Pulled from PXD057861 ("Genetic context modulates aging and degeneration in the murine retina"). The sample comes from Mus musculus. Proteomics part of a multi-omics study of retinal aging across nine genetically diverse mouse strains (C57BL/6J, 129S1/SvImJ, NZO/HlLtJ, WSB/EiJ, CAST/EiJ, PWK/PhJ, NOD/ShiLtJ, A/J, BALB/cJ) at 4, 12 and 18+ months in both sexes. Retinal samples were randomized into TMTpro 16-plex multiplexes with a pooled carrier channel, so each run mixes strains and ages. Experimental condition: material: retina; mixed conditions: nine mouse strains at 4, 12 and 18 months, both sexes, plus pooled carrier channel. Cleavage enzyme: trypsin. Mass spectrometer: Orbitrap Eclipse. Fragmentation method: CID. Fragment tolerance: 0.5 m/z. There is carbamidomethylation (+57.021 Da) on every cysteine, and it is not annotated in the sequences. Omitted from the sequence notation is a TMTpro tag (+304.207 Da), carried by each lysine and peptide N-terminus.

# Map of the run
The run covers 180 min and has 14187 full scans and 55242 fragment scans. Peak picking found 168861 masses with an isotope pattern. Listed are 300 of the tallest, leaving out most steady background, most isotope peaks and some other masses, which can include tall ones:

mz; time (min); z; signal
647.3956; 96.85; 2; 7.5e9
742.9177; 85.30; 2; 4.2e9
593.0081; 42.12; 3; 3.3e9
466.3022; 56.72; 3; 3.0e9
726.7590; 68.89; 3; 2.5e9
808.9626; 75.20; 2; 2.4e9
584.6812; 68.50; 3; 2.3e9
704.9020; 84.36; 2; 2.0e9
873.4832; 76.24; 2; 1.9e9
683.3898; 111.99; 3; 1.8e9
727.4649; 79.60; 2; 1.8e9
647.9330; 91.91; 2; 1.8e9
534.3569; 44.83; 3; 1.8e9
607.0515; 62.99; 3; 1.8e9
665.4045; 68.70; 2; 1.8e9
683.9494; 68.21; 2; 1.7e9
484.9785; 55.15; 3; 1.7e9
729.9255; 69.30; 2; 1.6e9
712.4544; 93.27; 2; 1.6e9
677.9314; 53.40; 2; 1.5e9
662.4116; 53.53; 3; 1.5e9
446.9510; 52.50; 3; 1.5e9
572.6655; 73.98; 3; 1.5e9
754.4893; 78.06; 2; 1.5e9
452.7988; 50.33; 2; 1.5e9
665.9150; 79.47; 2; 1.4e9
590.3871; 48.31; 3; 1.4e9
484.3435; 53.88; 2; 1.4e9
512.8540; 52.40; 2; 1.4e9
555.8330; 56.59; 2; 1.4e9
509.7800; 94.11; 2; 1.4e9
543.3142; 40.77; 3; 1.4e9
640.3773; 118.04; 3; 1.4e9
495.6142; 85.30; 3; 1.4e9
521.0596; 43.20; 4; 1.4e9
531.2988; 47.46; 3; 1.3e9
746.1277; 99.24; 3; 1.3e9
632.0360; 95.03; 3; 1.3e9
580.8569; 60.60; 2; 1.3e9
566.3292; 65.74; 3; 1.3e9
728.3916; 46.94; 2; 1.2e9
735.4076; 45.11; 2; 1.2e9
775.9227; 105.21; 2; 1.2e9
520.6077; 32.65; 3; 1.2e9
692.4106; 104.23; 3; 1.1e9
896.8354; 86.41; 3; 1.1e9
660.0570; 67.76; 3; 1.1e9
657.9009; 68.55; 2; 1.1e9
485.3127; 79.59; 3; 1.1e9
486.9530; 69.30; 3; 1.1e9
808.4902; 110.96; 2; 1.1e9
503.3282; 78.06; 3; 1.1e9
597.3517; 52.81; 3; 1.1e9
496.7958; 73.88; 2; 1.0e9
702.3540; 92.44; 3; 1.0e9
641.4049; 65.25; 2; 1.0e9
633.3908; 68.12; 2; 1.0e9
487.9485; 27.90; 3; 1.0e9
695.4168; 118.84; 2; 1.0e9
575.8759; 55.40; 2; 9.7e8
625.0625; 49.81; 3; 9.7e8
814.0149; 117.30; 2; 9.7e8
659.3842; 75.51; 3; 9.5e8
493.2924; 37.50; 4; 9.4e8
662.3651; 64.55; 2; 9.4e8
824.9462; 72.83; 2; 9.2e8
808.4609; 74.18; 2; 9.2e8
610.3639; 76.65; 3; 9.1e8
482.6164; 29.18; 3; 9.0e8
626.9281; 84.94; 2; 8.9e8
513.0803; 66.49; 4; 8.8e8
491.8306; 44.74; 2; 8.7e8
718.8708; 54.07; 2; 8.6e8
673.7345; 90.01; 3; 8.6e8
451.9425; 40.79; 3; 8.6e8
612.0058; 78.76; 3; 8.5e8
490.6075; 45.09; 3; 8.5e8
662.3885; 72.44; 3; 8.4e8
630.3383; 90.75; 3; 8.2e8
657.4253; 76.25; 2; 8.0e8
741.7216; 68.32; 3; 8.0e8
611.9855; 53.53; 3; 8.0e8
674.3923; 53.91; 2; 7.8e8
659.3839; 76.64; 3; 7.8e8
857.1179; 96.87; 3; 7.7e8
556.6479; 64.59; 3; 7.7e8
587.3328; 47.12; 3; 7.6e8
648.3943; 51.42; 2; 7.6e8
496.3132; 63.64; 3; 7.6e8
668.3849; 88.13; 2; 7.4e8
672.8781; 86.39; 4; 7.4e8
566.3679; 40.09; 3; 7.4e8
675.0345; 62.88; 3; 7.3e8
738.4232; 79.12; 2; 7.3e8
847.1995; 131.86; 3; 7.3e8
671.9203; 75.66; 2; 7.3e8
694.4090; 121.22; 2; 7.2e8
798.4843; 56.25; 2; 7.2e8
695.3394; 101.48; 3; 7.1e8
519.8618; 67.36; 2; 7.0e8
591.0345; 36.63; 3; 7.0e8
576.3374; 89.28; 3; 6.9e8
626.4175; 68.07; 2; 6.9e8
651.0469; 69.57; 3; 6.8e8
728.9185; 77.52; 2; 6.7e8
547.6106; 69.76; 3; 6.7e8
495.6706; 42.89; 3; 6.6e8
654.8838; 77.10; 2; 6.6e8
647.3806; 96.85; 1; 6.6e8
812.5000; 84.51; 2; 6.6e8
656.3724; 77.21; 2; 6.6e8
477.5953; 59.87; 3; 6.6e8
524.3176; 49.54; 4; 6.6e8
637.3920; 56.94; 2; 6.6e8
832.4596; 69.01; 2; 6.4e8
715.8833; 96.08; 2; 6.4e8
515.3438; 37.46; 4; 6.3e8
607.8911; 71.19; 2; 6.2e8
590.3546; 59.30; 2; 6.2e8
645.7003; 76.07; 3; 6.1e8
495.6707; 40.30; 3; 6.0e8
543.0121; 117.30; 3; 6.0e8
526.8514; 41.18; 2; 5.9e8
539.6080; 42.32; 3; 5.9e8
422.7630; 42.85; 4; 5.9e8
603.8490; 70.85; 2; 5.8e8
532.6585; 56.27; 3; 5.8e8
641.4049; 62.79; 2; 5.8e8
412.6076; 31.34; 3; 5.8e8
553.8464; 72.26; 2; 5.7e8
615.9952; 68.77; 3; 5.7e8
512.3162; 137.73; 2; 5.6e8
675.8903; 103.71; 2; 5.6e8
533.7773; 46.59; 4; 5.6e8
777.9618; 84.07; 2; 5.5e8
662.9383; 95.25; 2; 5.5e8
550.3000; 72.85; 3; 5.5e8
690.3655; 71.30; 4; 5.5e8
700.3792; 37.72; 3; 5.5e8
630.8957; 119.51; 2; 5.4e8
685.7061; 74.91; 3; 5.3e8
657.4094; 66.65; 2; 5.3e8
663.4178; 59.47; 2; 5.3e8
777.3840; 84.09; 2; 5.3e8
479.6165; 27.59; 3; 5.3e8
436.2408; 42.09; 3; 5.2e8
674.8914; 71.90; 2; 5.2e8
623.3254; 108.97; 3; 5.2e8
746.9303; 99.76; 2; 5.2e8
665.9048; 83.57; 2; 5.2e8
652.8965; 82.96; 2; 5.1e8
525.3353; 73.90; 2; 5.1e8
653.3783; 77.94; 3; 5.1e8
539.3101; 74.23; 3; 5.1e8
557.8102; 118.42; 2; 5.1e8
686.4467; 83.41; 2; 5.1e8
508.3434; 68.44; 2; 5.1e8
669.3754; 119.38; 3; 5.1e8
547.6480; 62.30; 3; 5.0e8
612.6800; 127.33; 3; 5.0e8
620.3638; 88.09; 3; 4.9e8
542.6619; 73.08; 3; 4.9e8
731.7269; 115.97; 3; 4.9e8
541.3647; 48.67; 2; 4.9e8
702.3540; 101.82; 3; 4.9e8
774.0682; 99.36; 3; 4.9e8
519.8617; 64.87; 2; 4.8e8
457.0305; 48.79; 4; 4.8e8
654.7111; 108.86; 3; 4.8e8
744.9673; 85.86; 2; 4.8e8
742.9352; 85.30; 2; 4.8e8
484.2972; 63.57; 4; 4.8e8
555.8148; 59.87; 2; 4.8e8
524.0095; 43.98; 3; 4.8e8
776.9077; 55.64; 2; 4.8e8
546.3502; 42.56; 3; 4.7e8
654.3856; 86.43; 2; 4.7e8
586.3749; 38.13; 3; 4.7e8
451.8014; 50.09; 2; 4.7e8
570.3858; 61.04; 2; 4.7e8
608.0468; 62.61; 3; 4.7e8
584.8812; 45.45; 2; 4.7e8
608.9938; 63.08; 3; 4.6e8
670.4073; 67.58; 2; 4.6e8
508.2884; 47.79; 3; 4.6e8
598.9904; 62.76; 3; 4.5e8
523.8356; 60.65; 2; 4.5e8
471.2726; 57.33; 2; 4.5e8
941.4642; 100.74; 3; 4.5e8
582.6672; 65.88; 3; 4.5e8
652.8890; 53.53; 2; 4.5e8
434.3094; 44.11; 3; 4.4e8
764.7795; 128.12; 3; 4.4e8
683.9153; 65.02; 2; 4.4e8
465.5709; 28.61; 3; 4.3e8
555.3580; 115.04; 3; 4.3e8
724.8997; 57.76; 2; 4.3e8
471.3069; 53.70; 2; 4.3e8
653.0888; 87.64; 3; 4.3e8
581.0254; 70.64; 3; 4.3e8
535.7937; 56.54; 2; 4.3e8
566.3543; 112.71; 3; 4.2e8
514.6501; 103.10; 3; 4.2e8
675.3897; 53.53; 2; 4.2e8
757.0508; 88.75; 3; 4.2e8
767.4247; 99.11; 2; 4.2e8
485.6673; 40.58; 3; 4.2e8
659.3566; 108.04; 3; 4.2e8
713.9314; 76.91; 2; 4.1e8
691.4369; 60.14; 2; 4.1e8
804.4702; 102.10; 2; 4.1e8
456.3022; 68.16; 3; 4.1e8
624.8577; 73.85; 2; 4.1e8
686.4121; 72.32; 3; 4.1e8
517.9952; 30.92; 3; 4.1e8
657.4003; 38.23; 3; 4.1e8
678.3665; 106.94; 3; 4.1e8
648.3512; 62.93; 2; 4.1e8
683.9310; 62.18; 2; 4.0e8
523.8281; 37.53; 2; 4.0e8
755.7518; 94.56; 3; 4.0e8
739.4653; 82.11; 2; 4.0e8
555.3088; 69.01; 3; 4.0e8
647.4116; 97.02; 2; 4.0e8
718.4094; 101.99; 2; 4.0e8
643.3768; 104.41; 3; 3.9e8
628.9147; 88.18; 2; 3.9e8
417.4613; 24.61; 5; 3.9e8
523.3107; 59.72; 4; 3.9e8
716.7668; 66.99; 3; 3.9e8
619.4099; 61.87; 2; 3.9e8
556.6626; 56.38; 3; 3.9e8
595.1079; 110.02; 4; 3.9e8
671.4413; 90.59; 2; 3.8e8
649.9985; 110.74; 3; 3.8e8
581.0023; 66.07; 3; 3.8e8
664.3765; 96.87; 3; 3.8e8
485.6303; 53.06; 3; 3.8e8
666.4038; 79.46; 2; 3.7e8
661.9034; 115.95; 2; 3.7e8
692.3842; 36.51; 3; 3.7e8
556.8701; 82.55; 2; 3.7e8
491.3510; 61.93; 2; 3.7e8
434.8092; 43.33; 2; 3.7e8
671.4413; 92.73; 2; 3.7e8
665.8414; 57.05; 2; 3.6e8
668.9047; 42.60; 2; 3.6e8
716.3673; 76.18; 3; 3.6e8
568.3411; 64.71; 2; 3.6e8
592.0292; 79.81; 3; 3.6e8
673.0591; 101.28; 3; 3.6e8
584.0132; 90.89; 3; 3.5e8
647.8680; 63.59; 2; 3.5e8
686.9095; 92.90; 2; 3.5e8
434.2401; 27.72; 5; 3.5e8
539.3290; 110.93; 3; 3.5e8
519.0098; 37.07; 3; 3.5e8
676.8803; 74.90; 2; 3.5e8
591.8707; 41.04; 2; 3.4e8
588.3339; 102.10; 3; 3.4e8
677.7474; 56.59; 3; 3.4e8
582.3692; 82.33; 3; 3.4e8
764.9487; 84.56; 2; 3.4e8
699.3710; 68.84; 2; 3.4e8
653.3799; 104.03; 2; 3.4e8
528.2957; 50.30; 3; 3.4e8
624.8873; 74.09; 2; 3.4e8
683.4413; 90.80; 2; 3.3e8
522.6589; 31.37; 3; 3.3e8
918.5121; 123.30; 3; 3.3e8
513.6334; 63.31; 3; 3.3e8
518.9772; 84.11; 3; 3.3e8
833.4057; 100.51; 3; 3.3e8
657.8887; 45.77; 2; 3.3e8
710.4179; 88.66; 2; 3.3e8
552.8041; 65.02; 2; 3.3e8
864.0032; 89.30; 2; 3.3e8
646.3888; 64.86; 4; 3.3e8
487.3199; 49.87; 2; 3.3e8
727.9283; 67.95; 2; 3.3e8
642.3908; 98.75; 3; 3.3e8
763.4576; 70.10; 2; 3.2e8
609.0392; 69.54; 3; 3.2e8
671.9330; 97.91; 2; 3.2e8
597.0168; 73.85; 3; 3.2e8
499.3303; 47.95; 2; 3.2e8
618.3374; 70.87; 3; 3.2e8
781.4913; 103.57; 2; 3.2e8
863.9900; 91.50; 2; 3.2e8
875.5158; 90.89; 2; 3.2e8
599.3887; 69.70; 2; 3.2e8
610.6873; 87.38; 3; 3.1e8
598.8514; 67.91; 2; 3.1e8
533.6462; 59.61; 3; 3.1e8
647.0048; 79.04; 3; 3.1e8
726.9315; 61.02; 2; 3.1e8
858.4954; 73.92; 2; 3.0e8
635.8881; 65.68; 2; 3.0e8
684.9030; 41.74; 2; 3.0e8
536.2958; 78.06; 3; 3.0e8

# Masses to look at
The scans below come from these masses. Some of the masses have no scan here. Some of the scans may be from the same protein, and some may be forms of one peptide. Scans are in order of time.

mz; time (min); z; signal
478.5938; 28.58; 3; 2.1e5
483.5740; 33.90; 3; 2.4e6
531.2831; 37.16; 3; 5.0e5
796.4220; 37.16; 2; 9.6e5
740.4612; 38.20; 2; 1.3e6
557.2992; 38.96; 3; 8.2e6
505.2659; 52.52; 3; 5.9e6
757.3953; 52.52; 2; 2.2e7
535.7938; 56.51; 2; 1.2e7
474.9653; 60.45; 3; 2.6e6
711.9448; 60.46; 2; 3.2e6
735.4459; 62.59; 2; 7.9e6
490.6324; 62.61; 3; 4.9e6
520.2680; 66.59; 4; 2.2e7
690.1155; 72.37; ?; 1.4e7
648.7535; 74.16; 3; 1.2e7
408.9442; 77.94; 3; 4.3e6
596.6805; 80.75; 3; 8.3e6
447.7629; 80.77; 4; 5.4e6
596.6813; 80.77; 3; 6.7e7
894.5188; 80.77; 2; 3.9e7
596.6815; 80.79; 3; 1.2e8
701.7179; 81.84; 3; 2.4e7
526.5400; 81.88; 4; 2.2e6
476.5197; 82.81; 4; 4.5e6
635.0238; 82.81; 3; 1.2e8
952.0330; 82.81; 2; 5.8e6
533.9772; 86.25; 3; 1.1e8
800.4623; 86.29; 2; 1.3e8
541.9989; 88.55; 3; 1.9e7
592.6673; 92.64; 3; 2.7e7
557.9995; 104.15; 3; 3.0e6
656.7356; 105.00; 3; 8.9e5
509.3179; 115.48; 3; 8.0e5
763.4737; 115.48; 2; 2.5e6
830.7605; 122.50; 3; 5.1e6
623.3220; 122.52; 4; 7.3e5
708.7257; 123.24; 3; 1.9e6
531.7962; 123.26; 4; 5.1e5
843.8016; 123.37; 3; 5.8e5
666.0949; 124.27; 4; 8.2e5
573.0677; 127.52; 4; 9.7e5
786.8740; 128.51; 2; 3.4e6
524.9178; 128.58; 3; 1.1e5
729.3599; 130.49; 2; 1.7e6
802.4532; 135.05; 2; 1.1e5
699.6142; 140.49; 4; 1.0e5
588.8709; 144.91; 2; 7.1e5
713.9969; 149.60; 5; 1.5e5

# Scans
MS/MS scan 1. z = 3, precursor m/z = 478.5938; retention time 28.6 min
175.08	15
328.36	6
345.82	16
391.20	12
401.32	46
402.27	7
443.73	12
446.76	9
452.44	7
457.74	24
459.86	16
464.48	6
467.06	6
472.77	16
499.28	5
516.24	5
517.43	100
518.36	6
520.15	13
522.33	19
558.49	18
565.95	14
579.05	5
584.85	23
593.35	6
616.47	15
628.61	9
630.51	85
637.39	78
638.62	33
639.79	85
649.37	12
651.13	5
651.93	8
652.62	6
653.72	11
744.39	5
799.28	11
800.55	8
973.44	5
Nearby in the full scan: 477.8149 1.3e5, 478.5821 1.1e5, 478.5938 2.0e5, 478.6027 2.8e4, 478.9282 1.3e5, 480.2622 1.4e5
Possible peptides:
1. RGGPLEESER	99%
Peak assignments: 175.08 y1, 391.20 y3, 457.74 b6++, 472.77 prec-H2O+++, 520.15 y4, 522.33 b7++, 565.95 b8++, 630.51 b9++, 649.37 y5, 744.39 y6-H2O, 973.44 y9

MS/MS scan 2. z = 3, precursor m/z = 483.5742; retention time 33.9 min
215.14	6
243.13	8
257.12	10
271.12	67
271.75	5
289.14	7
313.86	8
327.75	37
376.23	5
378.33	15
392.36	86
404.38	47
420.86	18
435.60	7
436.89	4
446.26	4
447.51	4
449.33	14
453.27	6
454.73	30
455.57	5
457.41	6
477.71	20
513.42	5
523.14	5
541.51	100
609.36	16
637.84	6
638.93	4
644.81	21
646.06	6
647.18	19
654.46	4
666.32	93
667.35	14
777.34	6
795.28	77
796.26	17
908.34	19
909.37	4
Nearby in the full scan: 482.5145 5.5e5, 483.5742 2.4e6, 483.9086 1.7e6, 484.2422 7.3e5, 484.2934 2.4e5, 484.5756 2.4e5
Possible peptides:
1. VHLEGCCGGR	99%
Peak assignments: 215.14 y2-NH3, 271.12 b2++ or y3-H2O, 289.14 y3, 327.75 b3++, 376.23 a1, 392.36 b4++, 404.38 b1, 420.86 b5++, 449.33 y4, 454.73 y8++, 477.71 prec-H2O+++, 513.42 a2, 541.51 b2, 609.36 y5 or b8++, 637.84 b9++, 654.46 b3, 666.32 y6, 667.35 y6 isotope, 777.34 y7-H2O, 795.28 y7, 796.26 y7 isotope, 908.34 y8, 909.37 y8 isotope

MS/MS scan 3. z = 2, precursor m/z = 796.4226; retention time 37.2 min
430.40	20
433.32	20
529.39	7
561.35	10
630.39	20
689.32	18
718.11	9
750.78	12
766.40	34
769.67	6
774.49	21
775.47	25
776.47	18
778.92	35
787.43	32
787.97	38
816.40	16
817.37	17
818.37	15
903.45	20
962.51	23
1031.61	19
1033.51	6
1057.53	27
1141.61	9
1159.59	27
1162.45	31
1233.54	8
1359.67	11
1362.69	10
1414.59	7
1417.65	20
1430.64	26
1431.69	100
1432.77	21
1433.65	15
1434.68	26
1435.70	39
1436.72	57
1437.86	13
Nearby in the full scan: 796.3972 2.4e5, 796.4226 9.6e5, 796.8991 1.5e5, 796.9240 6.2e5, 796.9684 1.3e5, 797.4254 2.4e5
Possible peptides:
1. QQQSGEAEALAR	99%
Peak assignments: 430.40 y4, 433.32 b1, 561.35 b2, 630.39 y6, 689.32 b3, 776.47 b4, 787.43 prec-H2O++, 816.40 y8 or b5-NH3, 903.45 y9, 962.51 b6, 1031.61 y10, 1033.51 b7, 1141.61 y11-H2O, 1159.59 y11, 1162.45 b8, 1233.54 b9, 1417.65 b11

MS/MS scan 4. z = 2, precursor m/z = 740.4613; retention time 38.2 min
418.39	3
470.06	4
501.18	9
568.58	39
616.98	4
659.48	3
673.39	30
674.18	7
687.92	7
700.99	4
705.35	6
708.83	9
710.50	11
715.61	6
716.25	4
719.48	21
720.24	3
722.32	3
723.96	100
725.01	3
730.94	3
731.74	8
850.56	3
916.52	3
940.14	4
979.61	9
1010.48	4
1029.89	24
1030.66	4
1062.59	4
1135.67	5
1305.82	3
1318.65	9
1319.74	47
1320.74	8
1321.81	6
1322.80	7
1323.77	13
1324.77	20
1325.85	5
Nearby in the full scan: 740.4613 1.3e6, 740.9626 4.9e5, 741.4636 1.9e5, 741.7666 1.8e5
Possible peptides:
1. LKESAPAR	45%
2. LKEPTQR	45%
The evidence is split between these peptides.
Peak assignments (top candidate): 418.39 b1, 501.18 y5, 731.74 prec-H2O++, 850.56 b2, 979.61 b3, 1062.59 y7, 1305.82 b7

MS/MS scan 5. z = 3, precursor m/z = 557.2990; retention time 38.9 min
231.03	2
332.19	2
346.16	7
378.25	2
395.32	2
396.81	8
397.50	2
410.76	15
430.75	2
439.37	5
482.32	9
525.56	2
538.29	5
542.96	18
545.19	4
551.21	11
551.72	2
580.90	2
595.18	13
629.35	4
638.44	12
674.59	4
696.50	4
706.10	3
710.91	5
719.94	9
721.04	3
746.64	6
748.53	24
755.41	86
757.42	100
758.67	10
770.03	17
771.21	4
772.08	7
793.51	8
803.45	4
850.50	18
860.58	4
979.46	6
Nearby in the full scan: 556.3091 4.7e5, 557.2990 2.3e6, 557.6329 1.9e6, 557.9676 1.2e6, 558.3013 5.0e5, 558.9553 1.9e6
Possible peptides:
1. RTEEGPTLSYGR	99%
Peak assignments: 395.32 y3, 397.50 y7++, 410.76 b4++, 439.37 b5++, 482.32 y4, 538.29 b7++, 595.18 b8++ or y5, 638.44 b9++, 674.59 b3-NH3, 696.50 y6, 710.91 b10-H2O++, 719.94 b10++, 748.53 b11++, 793.51 y7, 803.45 b4-NH3, 850.50 y8, 860.58 b5-NH3, 979.46 y9

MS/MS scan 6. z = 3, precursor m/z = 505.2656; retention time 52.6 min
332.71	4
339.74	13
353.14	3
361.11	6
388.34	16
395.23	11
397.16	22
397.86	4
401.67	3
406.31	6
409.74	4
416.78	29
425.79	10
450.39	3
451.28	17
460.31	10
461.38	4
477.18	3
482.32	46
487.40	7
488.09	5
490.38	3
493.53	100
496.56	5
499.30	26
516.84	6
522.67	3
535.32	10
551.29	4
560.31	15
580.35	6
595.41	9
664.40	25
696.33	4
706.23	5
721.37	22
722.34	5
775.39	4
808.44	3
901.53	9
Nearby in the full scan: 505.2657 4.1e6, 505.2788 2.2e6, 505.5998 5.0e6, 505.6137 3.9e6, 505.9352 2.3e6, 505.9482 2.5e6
Compared with scan 5, this peptide measures about 156.10 Da lighter. Shared peaks include that scan's y3, y4, y6 and y7++. Shifted by that mass, divided by the ion's charge: that scan's b7++ to 460.31 (b6++ here), b9++ to 560.31 (b8++ here).
Possible peptides:
1. TEEGPTLSYGR	99%
Peak assignments: 339.74 y6-H2O++, 388.34 y7-H2O++, 395.23 y3, 397.16 y7++, 406.31 b1, 409.74 b5++, 416.78 y8-H2O++, 425.79 y8++, 451.28 b6-H2O++, 460.31 b6++, 482.32 y4, 490.38 y9++, 499.30 prec-H2O+++, 516.84 b7++, 535.32 b2, 551.29 b8-H2O++, 560.31 b8++, 595.41 y5, 664.40 b3, 696.33 y6, 721.37 b4, 722.34 b4 isotope, 901.53 b6-H2O

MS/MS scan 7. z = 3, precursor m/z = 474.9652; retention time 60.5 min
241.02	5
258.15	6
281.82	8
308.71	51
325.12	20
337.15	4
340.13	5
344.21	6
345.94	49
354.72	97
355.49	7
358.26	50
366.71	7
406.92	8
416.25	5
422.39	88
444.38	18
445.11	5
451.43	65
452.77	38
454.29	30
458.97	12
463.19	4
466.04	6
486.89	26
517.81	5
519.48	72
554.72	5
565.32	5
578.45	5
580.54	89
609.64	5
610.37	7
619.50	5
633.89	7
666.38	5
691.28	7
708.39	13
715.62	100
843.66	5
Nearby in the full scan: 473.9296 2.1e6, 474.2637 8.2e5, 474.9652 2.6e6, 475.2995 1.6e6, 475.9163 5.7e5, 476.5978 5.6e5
Possible peptides:
1. TLPVQEK	95%
Peak assignments: 358.26 b4++, 422.39 b5++, 451.43 y1, 452.77 y5++, 486.89 b6++, 519.48 b2, 580.54 y2, 708.39 y3, 715.62 b4, 843.66 b5

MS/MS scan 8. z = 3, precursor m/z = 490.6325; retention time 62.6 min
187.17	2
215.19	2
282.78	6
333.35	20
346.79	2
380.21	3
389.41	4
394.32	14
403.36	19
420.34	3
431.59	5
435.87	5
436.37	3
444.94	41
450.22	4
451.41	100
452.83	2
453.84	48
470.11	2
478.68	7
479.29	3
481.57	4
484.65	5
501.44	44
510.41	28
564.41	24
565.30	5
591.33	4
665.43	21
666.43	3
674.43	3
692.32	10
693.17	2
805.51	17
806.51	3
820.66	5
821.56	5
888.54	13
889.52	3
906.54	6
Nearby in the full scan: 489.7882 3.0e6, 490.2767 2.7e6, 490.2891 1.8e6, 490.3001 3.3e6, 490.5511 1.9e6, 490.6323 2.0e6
Possible peptides:
1. NGDTITIK	99%
Peak assignments: 282.78 y2++, 333.35 y3++, 346.79 b4++, 394.32 b5-H2O++, 403.36 b5++, 444.94 b6-H2O++, 451.41 y1, 453.84 b6++, 501.44 b7-H2O++, 510.41 b7++, 564.41 y2, 565.30 y2 isotope, 591.33 b3, 665.43 y3, 666.43 y3 isotope, 674.43 b4-H2O, 692.32 b4, 693.17 b4 isotope, 805.51 b5, 806.51 b5 isotope, 888.54 b6-H2O, 906.54 b6

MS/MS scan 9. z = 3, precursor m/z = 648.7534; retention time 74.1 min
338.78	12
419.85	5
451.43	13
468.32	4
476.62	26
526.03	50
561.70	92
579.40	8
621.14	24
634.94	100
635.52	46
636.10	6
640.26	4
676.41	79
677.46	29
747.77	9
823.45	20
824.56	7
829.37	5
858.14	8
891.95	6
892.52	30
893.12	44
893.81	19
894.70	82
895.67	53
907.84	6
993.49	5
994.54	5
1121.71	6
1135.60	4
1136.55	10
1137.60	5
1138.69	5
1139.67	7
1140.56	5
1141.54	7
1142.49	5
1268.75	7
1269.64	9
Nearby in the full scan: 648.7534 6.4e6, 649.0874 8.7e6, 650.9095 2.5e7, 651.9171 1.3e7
Possible peptides:
1. KTLVAFPQK	99%
Peak assignments: 338.78 y3++, 419.85 b2++, 451.43 y1, 476.62 b3++, 526.03 b4++, 561.70 b5++, 579.40 y2, 634.94 b6++, 676.41 y3, 677.46 y3 isotope, 747.77 b8++, 823.45 y4, 824.56 y4 isotope, 894.70 y5, 895.67 y5 isotope, 993.49 y6, 1121.71 b5, 1268.75 b6

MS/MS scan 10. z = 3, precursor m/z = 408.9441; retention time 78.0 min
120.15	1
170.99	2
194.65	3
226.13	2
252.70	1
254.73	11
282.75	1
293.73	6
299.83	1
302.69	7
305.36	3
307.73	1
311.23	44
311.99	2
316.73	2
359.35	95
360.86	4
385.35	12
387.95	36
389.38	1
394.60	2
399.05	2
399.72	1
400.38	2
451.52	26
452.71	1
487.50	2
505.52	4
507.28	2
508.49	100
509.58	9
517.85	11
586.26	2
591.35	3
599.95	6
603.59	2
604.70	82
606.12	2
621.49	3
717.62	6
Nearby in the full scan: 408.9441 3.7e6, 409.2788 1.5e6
Possible peptides: unassigned

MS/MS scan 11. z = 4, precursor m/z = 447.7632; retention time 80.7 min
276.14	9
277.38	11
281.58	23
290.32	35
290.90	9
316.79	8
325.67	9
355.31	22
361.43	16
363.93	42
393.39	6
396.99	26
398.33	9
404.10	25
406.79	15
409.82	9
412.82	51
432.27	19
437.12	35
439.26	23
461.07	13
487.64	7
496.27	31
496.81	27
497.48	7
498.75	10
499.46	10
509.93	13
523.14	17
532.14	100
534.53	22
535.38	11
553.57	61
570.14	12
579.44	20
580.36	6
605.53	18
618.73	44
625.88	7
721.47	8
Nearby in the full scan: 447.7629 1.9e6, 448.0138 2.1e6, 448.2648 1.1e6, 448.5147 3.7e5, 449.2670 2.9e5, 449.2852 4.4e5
Possible peptides:
1. FTPAAQAAFQK	99%
Peak assignments: 290.32 y2++, 363.93 y3++, 396.99 b5++, 461.07 b6++, 496.27 b7++, 498.75 y6++, 532.14 b8++, 534.53 y7++, 553.57 b2, 570.14 y8++, 579.44 y2, 580.36 y2 isotope, 605.53 b9++, 618.73 y9++, 721.47 b4

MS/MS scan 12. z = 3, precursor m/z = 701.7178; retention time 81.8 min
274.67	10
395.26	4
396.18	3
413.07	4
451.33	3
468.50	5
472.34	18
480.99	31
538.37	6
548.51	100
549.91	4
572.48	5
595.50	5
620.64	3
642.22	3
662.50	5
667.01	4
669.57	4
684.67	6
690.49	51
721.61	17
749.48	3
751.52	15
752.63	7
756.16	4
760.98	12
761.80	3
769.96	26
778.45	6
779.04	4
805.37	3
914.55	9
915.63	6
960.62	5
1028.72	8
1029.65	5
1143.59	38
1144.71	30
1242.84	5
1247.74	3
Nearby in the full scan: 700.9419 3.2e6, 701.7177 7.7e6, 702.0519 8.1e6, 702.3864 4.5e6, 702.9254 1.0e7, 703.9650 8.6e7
Possible peptides:
1. YLGLYNDPNSNPK	99%
Peak assignments: 274.67 y2++, 451.33 y1, 468.50 b1, 480.99 y6++, 538.37 y7++, 548.51 y2, 572.48 b7++, 595.50 y8++, 662.50 y3, 721.61 b10++, 749.48 y4, 751.52 b4, 752.63 b4 isotope, 778.45 b11++, 914.55 b5, 915.63 b5 isotope, 960.62 y6, 1028.72 b6, 1029.65 b6 isotope, 1143.59 b7, 1144.71 b7 isotope

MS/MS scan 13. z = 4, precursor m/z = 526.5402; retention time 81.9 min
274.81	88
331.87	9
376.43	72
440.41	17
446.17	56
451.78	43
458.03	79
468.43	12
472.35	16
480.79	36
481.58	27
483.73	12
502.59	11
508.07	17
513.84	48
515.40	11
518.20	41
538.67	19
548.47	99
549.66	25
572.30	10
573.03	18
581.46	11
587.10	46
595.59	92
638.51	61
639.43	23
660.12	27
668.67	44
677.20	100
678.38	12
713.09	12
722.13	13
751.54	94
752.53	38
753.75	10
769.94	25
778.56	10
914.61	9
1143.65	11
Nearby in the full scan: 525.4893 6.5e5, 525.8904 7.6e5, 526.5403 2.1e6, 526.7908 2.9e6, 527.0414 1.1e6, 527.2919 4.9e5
Same neutral mass as scan 12, at another charge and at about the same time. Recurring here: scan 12's b7, b7++, b11++, y2, y2++, y6++, y7++ and y8++.
Possible peptides:
1. YLGLYNDPNSNPK	99%
Peak assignments: 274.81 y2++, 331.87 y3++, 440.41 a1, 468.43 b1, 480.79 y6++, 538.67 y7++, 548.47 y2, 549.66 y2 isotope, 572.30 b7++, 581.46 b2, 595.59 y8++, 638.51 b3, 639.43 b3 isotope, 677.20 y9++, 751.54 b4, 752.53 b4 isotope, 778.56 b11++, 914.61 b5, 1143.65 b7

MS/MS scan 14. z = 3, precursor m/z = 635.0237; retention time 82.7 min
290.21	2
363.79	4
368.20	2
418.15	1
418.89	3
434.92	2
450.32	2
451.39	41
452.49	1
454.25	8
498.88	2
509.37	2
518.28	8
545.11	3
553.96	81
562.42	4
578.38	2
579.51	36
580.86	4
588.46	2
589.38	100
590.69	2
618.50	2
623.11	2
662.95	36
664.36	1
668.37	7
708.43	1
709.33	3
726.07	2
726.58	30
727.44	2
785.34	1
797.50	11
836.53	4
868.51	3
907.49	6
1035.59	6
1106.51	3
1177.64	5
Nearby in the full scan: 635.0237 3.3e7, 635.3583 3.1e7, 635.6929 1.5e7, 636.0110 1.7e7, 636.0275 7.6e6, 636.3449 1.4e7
Compared with scan 11, this peptide measures about 115.03 Da heavier. The peaks in common include that scan's y2, y3++ and y6++. Shifted by that mass, divided by the ion's charge: scan 11's b2 to 668.37 (b3 here), b4 to 836.53 (b5 here), b5++ to 454.25 (b6++ here), b6++ to 518.28 (b7++ here), b7++ to 553.96 (b8++ here).
Possible peptides:
1. DFTPAAQAAFQK	99%
Peak assignments: 363.79 y3++, 434.92 y5++, 451.39 y1, 452.49 y1 isotope, 454.25 b6++, 498.88 y6++, 518.28 b7++, 553.96 b8++, 562.42 y2-NH3, 579.51 y2, 589.38 b9++, 662.95 b10++, 668.37 b3, 726.58 y3, 727.44 y3 isotope, 797.50 y4, 836.53 b5, 868.51 y5, 907.49 b6, 1035.59 b7, 1106.51 b8, 1177.64 b9

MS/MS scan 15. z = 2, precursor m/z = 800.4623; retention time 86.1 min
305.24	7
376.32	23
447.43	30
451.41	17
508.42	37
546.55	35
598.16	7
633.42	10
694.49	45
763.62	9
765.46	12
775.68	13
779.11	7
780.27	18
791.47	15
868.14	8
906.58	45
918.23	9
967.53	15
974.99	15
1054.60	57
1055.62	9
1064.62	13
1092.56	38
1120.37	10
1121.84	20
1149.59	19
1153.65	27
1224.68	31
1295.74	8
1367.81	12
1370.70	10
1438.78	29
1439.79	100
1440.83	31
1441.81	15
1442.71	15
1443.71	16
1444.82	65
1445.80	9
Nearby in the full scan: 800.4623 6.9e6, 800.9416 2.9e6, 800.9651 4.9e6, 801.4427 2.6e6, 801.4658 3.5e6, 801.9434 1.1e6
Possible peptides:
1. AAVSCLWGK	99%
Peak assignments: 376.32 b1, 447.43 b2, 451.41 y1, 508.42 y2, 546.55 b3, 633.42 b4, 694.49 y3, 765.46 a5, 791.47 prec-H2O++, 906.58 b6, 967.53 y5, 1054.60 y6, 1055.62 y6 isotope, 1064.62 a7, 1092.56 b7, 1149.59 b8, 1153.65 y7, 1224.68 y8

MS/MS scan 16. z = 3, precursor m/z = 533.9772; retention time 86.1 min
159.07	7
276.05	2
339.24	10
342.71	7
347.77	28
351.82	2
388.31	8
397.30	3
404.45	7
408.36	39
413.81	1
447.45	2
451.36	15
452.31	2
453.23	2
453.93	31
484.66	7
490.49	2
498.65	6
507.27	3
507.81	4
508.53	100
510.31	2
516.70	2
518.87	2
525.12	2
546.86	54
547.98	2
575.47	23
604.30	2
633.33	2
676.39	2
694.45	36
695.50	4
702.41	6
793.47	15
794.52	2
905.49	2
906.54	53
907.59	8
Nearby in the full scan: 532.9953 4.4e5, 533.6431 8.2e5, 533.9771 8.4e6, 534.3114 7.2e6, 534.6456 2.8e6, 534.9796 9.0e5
The same neutral mass as scan 15, at another charge and at about the same time. The peaks in common include that scan's b4, b6, y1, y2 and y3.
Possible peptides:
1. AAVSCLWGK	99%
Peak assignments: 159.07 imm. W, 347.77 y3++, 388.31 b5-H2O++, 397.30 b5++, 404.45 y4++, 451.36 y1, 452.31 y1 isotope, 453.93 b6++, 508.53 y2, 546.86 b7++, 575.47 b8++, 633.33 b4, 676.39 y3-H2O, 694.45 y3, 695.50 y3 isotope, 793.47 b5, 794.52 b5 isotope, 906.54 b6, 907.59 b6 isotope

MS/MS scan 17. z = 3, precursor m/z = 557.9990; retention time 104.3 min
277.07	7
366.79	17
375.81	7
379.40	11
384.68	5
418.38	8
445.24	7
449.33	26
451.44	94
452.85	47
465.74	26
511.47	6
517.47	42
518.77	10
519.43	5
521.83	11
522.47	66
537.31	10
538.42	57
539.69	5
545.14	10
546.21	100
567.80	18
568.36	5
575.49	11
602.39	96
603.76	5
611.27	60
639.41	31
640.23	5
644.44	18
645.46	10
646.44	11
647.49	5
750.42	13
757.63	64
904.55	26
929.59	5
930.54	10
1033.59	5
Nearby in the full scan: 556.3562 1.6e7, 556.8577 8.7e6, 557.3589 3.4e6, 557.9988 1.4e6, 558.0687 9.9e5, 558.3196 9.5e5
Possible peptides:
1. LPELFETSK	99%
Peak assignments: 375.81 y4-H2O++, 379.40 b4++, 384.68 y4++, 418.38 b1, 449.33 y5-H2O++, 451.44 y1, 452.85 b5++, 517.47 b6++, 538.42 y2, 567.80 b7++, 602.39 b8-H2O++, 611.27 b8++, 639.41 y3, 640.23 y3 isotope, 644.44 b3, 645.46 b3 isotope, 757.63 b4, 904.55 b5, 1033.59 b6

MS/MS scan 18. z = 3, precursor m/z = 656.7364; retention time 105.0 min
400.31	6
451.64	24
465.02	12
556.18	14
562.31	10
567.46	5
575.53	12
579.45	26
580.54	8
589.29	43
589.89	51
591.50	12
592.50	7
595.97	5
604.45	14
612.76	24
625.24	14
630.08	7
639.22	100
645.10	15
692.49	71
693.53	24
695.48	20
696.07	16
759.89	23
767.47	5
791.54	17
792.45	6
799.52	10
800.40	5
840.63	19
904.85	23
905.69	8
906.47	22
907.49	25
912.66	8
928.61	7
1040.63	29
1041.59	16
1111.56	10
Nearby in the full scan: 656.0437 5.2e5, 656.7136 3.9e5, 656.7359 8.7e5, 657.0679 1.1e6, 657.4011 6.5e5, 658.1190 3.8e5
Possible peptides:
1. IYFALQHVIQK	99%
Peak assignments: 400.31 b4++, 465.02 y5++, 562.31 y2-NH3, 579.45 y2, 580.54 y2 isotope, 589.29 b7++, 630.08 b8-H2O++, 639.22 b8++, 692.49 y3, 693.53 y3 isotope, 695.48 b9++, 759.89 b10++, 791.54 y4, 792.45 y4 isotope, 799.52 b4, 800.40 b4 isotope, 912.66 b5, 928.61 y5, 1040.63 b6, 1041.59 b6 isotope

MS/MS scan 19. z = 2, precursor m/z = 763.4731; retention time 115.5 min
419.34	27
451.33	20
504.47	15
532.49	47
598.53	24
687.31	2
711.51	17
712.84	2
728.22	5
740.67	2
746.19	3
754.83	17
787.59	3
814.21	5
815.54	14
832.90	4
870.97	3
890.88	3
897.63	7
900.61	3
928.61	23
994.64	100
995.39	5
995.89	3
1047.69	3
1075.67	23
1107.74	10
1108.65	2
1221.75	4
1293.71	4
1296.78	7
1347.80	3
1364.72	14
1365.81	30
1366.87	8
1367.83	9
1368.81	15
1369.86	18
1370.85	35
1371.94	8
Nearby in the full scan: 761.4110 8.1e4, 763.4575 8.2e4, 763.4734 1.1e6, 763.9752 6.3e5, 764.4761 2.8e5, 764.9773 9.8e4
Possible peptides:
1. NLPWLFK	99%
Peak assignments: 419.34 b1, 451.33 y1, 504.47 a2, 532.49 b2, 598.53 y2, 711.51 y3, 754.83 prec-H2O++, 787.59 a4, 815.54 b4, 897.63 y4, 900.61 a5, 928.61 b5, 994.64 y5, 1047.69 a6, 1075.67 b6, 1107.74 y6, 1108.65 y6 isotope

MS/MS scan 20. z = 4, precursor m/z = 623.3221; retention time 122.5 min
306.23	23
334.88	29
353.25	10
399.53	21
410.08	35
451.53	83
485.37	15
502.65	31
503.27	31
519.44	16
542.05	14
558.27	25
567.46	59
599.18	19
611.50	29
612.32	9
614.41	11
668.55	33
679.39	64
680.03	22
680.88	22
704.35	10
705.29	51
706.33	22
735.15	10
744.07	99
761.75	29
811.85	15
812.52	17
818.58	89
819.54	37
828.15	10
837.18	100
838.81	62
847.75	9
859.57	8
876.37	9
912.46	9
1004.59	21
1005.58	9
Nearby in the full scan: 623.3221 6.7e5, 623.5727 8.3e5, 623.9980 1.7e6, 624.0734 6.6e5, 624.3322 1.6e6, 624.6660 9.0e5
Possible peptides:
1. TLWLWECDITAEGCK	99%
Peak assignments: 306.23 y2++, 334.88 y3++, 399.53 y4++, 451.53 y1, 485.37 y6++, 519.44 b2, 542.05 y7++, 611.50 y2, 612.32 y2 isotope, 668.55 y3, 679.39 y9++, 705.29 b8++, 735.15 y10-H2O++, 744.07 y10++, 761.75 b9++, 818.58 b4, 819.54 b4 isotope, 828.15 y11-H2O++, 837.18 y11++, 838.81 b11-H2O++, 847.75 b11++, 1004.59 b5, 1005.58 b5 isotope

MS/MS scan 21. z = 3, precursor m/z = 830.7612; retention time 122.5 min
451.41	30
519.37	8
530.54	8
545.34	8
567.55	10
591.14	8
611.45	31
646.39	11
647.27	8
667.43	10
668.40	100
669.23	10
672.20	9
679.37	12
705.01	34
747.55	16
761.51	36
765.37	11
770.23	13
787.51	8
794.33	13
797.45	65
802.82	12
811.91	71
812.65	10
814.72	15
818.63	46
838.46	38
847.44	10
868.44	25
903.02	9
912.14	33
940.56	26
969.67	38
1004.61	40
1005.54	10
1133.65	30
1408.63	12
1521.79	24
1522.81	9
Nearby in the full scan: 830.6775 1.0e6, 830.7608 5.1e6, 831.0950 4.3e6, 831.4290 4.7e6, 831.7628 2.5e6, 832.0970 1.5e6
Same neutral mass as scan 20, at another charge and at about the same time. Recurring here: scan 20's b5, b8++, b9++, b11++, y1, y2, y3 and y9++.
Possible peptides:
1. TLWLWECDITAEGCK	99%
Peak assignments: 451.41 y1, 519.37 b2, 567.55 b6++, 611.45 y2, 668.40 y3, 669.23 y3 isotope, 679.37 y9++, 705.01 b8++, 761.51 b9++, 797.45 y4, 811.91 b10++, 818.63 b4, 838.46 b11-H2O++, 847.44 b11++, 868.44 y5, 903.02 b12-H2O++, 912.14 b12++, 940.56 b13++, 969.67 y6, 1004.61 b5, 1005.54 b5 isotope, 1133.65 b6, 1408.63 b8, 1521.79 b9, 1522.81 b9 isotope

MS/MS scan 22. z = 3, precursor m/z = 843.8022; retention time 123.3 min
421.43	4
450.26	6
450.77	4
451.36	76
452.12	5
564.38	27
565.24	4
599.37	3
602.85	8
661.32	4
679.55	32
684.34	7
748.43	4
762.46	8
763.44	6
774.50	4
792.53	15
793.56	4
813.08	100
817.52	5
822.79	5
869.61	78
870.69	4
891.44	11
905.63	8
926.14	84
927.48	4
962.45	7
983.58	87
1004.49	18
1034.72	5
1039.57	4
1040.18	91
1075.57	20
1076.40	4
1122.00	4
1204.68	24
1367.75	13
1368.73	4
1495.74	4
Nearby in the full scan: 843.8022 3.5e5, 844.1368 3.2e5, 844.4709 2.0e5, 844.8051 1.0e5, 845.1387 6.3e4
Possible peptides:
1. AMQQQLAEYQELLDIK	99%
Peak assignments: 451.36 y1, 564.38 y2, 565.24 y2 isotope, 602.85 b8++, 679.55 y3, 684.34 b9++, 748.43 b10++, 774.50 y4-H2O, 792.53 y4, 793.56 y4 isotope, 813.08 b11++, 869.61 b12++, 891.44 b5, 905.63 y5, 926.14 b13++, 983.58 b14++, 1004.49 b6, 1034.72 y6, 1040.18 b15++, 1075.57 b7, 1076.40 b7 isotope, 1204.68 b8, 1367.75 b9, 1368.73 b9 isotope, 1495.74 b10

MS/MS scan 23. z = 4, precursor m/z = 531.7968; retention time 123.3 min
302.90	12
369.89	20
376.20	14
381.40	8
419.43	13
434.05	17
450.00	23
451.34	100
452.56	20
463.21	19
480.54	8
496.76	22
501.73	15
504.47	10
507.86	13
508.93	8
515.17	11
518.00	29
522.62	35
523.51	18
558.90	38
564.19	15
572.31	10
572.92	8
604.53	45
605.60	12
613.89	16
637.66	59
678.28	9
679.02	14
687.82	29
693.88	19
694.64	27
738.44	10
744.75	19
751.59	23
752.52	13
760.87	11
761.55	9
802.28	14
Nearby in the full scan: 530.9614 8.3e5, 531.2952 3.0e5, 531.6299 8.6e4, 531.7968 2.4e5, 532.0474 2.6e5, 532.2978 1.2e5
Possible peptides:
1. EVAFFNNFLTDAK	99%
Peak assignments: 451.34 y1, 504.47 y2-H2O, 522.62 y2, 564.19 b7++, 604.53 b3, 605.60 b3 isotope, 613.89 y8++, 637.66 y3 or b8++, 687.82 y9++, 738.44 y4, 744.75 b10++, 751.59 b4, 752.52 b4 isotope, 802.28 b11++

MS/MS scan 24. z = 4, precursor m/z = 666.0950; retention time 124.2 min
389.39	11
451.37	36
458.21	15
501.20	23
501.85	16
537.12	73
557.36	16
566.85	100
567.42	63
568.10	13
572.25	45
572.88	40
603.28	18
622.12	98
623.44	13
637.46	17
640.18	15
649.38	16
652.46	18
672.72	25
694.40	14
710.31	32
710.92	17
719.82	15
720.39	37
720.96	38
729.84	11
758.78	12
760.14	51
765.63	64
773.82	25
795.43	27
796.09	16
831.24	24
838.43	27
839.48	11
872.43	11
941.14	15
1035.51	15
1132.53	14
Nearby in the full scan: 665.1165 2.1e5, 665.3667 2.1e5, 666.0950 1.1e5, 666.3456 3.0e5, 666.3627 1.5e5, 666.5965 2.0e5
Possible peptides:
1. ALYEGYAAVTDAPPECFLTLR	99%
Peak assignments: 389.39 y3, 566.85 y9++, 649.38 y5, 652.46 b3, 672.72 b10++, 710.31 y12++, 720.96 b11-H2O++, 729.84 b11++, 760.14 y13++, 765.63 b12++, 795.43 y14++, 831.24 y15++, 838.43 b5, 839.48 b5 isotope, 941.14 y17++, 1035.51 y8, 1132.53 y9

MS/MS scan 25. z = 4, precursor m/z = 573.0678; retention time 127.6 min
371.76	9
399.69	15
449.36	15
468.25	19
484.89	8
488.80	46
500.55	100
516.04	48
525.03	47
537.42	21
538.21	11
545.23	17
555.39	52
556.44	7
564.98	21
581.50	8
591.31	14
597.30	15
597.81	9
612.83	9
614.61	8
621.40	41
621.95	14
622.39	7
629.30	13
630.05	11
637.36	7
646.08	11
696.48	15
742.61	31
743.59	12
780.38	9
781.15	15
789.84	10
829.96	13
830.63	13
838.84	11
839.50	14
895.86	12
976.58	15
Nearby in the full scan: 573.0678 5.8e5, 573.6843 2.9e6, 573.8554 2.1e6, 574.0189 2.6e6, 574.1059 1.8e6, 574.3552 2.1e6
Possible peptides:
1. IFPGDTILETGEVIPPMR	60%
Peak assignments: 500.55 y9++, 525.03 b7++, 537.42 a2, 564.98 y10++, 621.40 y11++, 646.08 b9++, 696.48 b10++, 780.38 b12-H2O++, 789.84 b12++, 829.96 b13-H2O++, 838.84 b13++, 895.86 b14++

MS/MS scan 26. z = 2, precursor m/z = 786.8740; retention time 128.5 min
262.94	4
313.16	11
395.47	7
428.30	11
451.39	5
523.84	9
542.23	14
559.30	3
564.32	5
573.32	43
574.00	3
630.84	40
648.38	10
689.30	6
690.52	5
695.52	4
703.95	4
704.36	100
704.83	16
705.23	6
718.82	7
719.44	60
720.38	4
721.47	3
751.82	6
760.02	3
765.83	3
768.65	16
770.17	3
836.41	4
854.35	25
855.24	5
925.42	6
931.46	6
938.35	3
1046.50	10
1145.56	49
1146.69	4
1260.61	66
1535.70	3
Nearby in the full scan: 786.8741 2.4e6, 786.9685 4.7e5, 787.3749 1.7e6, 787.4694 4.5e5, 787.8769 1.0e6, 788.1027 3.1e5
Possible peptides:
1. DLDAPDDVDFF	99%
Peak assignments: 313.16 y2, 428.30 y3, 648.38 b3, 719.44 b4, 720.38 b4 isotope, 836.41 y7-H2O, 854.35 y7, 855.24 y7 isotope, 925.42 y8, 931.46 b6, 1046.50 b7, 1145.56 b8, 1146.69 b8 isotope, 1260.61 b9

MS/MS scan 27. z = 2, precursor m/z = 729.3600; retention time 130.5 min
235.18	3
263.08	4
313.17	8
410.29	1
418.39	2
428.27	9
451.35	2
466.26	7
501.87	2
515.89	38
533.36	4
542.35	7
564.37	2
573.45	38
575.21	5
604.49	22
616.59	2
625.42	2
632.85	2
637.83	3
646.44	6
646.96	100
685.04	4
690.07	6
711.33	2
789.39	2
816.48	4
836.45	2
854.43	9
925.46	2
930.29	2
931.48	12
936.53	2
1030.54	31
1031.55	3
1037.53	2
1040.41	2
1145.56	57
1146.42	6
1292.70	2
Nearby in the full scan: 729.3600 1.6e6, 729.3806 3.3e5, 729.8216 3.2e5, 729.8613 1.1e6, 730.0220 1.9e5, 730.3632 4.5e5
Against scan 26, the neutral mass is about 115.03 Da lighter. Recurring here: that scan's y2, y3 and y7. Moved by the same mass: that scan's b3 to 533.36 (b2 here), b4 to 604.49 (b3 here), b6 to 816.48 (b5 here), b7 to 931.48 (b6 here), b8 to 1030.54 (b7 here).
Possible peptides:
1. LDAPDDVDFF	99%
Peak assignments: 313.17 y2, 418.39 b1, 428.27 y3, 533.36 b2, 604.49 b3, 816.48 b5, 854.43 y7, 931.48 b6, 1030.54 b7, 1031.55 b7 isotope, 1145.56 b8, 1146.42 b8 isotope, 1292.70 b9

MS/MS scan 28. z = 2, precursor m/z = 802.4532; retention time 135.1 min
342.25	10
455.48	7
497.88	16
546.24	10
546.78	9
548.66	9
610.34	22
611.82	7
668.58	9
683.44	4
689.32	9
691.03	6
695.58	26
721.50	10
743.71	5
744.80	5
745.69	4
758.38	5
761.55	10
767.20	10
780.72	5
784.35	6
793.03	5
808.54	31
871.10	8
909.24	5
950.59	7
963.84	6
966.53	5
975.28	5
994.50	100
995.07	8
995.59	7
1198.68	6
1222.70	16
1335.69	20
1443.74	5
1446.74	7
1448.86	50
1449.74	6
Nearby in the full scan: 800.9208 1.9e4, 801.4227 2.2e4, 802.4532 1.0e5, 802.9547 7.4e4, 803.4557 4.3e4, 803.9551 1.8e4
Possible peptides:
1. TAAFIWPMLIH	99%
Peak assignments: 455.48 y7++, 548.66 b3, 610.34 y5, 695.58 b4, 808.54 b5, 966.53 a6, 994.50 b6, 1198.68 y10, 1222.70 b8, 1335.69 b9, 1448.86 b10, 1449.74 b10 isotope

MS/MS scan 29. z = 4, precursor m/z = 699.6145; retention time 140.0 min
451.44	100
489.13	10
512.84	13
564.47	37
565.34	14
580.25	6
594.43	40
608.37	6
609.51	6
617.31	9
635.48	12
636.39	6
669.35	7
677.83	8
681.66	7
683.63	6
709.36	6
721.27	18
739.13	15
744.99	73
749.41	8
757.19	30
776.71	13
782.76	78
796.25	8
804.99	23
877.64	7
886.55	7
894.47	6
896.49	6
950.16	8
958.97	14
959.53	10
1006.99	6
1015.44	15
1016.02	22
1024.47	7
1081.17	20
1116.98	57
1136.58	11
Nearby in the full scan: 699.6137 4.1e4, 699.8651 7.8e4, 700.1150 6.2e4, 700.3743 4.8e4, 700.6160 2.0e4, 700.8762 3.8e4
Possible peptides:
1. SDLEM(ox)QYETLQEELMALK	90%
Peak assignments: 451.44 y1, 512.84 b6++, 564.47 y2, 565.34 y2 isotope, 594.43 b7++, 635.48 y3, 636.39 y3 isotope, 709.36 b9++, 749.41 b4, 757.19 b10-H2O++, 804.99 y11++, 877.64 y12-H2O++, 886.55 y12++, 894.47 b12++, 896.49 b5, 950.16 b13-H2O++, 958.97 b13++, 1015.44 b14++ or y14-H2O++, 1024.47 b6, 1081.17 b15++, 1116.98 b16++, 1136.58 y16-NH3++ or y16-H2O++

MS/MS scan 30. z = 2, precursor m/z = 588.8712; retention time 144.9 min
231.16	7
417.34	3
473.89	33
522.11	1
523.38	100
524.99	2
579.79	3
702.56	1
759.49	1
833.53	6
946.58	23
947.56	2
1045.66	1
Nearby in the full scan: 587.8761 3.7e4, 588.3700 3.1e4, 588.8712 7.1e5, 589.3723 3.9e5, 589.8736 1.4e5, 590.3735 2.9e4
Possible peptides:
1. LLGNMIVI	95%
Peak assignments: 231.16 y2, 579.79 prec-H2O++, 702.56 b4, 759.49 y7, 833.53 b5, 946.58 b6, 947.56 b6 isotope, 1045.66 b7

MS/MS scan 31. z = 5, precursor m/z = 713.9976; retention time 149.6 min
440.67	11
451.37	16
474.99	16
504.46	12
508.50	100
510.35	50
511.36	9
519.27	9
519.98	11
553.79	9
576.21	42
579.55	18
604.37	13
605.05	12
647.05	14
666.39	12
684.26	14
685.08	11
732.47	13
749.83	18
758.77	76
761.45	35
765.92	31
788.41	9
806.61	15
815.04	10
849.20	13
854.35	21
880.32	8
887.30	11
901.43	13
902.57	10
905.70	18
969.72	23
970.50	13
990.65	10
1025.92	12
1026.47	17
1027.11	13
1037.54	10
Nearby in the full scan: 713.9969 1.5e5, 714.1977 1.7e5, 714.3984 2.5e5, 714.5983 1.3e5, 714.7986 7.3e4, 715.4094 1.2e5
Possible peptides:
1. LQDAFSALGQSCLLELPQIAVVGGQSAGK	90%
Peak assignments: 451.37 y1, 504.46 y8++, 508.50 y2, 579.55 y3, 666.39 y4, 732.47 b4, 758.77 y13++, 815.04 y14++, 969.72 b15++, 990.65 y8-NH3, 1026.47 b16++, 1037.54 b7

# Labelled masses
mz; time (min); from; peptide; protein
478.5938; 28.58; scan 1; RGGPLEESER; Ccdc9
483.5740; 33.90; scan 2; VHLEGCCGGR; Fkbp5
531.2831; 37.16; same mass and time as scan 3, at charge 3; QQQSGEAEALAR; Rorb
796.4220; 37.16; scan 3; QQQSGEAEALAR; Rorb
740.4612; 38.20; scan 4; LKESAPAR (only a guess); Rdh12, if the peptide is right
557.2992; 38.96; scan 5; RTEEGPTLSYGR; Matr3
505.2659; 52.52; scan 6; TEEGPTLSYGR; Matr3
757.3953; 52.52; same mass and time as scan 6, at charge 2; TEEGPTLSYGR; Matr3
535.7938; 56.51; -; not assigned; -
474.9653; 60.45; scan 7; TLPVQEK; Ndufv3
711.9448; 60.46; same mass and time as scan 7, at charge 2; TLPVQEK; Ndufv3
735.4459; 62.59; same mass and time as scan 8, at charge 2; NGDTITIK; Fabp3
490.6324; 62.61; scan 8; NGDTITIK; Fabp3
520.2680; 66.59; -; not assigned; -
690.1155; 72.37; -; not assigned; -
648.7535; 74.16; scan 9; KTLVAFPQK; Ndufv3
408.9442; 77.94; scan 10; not assigned; -
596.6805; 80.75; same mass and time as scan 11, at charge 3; FTPAAQAAFQK; Hbb-b1 (or a close relative)
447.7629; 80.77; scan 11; FTPAAQAAFQK; Hbb-b1 (or a close relative)
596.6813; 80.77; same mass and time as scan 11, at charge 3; FTPAAQAAFQK; Hbb-b1 (or a close relative)
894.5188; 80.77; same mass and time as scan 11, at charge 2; FTPAAQAAFQK; Hbb-b1 (or a close relative)
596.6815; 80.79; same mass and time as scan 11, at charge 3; FTPAAQAAFQK; Hbb-b1 (or a close relative)
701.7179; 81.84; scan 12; YLGLYNDPNSNPK; Slc25a12
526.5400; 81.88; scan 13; YLGLYNDPNSNPK; Slc25a12
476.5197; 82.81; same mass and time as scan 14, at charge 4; DFTPAAQAAFQK; Hbb-b1 (or a close relative)
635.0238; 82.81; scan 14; DFTPAAQAAFQK; Hbb-b1 (or a close relative)
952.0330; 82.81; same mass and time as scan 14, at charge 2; DFTPAAQAAFQK; Hbb-b1 (or a close relative)
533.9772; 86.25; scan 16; AAVSCLWGK; Hbb-b1 (or a close relative)
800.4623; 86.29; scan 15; AAVSCLWGK; Hbb-b1 (or a close relative)
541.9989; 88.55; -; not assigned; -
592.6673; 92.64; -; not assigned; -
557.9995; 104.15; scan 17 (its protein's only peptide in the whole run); LPELFETSK; Igbp1 (rests on one peptide)
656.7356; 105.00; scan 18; IYFALQHVIQK; Rorb
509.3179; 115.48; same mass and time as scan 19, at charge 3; NLPWLFK; Xpo5
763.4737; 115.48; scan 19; NLPWLFK; Xpo5
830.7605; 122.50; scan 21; TLWLWECDITAEGCK; Rnh1
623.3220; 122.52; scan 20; TLWLWECDITAEGCK; Rnh1
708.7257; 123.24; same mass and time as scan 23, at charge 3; EVAFFNNFLTDAK; Srrt
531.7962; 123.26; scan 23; EVAFFNNFLTDAK; Srrt
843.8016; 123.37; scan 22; AMQQQLAEYQELLDIK; Lmnb2
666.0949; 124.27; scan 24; ALYEGYAAVTDAPPECFLTLR; Dpp3
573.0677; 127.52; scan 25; IFPGDTILETGEVIPPMR (uncertain); Ndufb6, if the peptide is right
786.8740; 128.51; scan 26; DLDAPDDVDFF; Srrt
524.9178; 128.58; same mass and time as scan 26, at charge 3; DLDAPDDVDFF; Srrt
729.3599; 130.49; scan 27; LDAPDDVDFF; Srrt
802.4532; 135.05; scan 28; TAAFIWPMLIH; Ddx42
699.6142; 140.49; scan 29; SDLEM(ox)QYETLQEELMALK; KRT9 of Homo sapiens (or a close relative), a contaminant
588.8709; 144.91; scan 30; LLGNMIVI; Hbb-b1 (or a close relative)
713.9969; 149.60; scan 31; LQDAFSALGQSCLLELPQIAVVGGQSAGK; Dnm3

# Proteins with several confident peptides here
- Scans 3 and 18: 2 peptides of Nuclear receptor ROR-beta (Rorb, Q8R1B8). These scans cover residues 120-131 and 399-409 of its 470 residues.
- Scans 5 and 6: 2 peptides of Matrin-3 (Matr3, Q8K310). These scans cover residues 149-160 of its 846 residues.
- Scans 7 and 9: 2 peptides of NADH:ubiquinone oxidoreductase core subunit V3 (Ndufv3, Q3U422). These scans cover residues 119-127 and 378-384 of its 468 residues.
- Scans 11, 14, 15, 16 and 30: 4 peptides of Hemoglobin subunit beta-1 (Hbb-b1, P02088). These scans cover residues 10-18, 106-113 and 122-133 of its 147 residues. 3 of the peptides could also come from a close relative.
- Scans 23, 26 and 27: 3 peptides of Serrate RNA effector molecule homolog (Srrt, Q99MR6). These scans cover residues 745-757 and 865-875 of its 875 residues.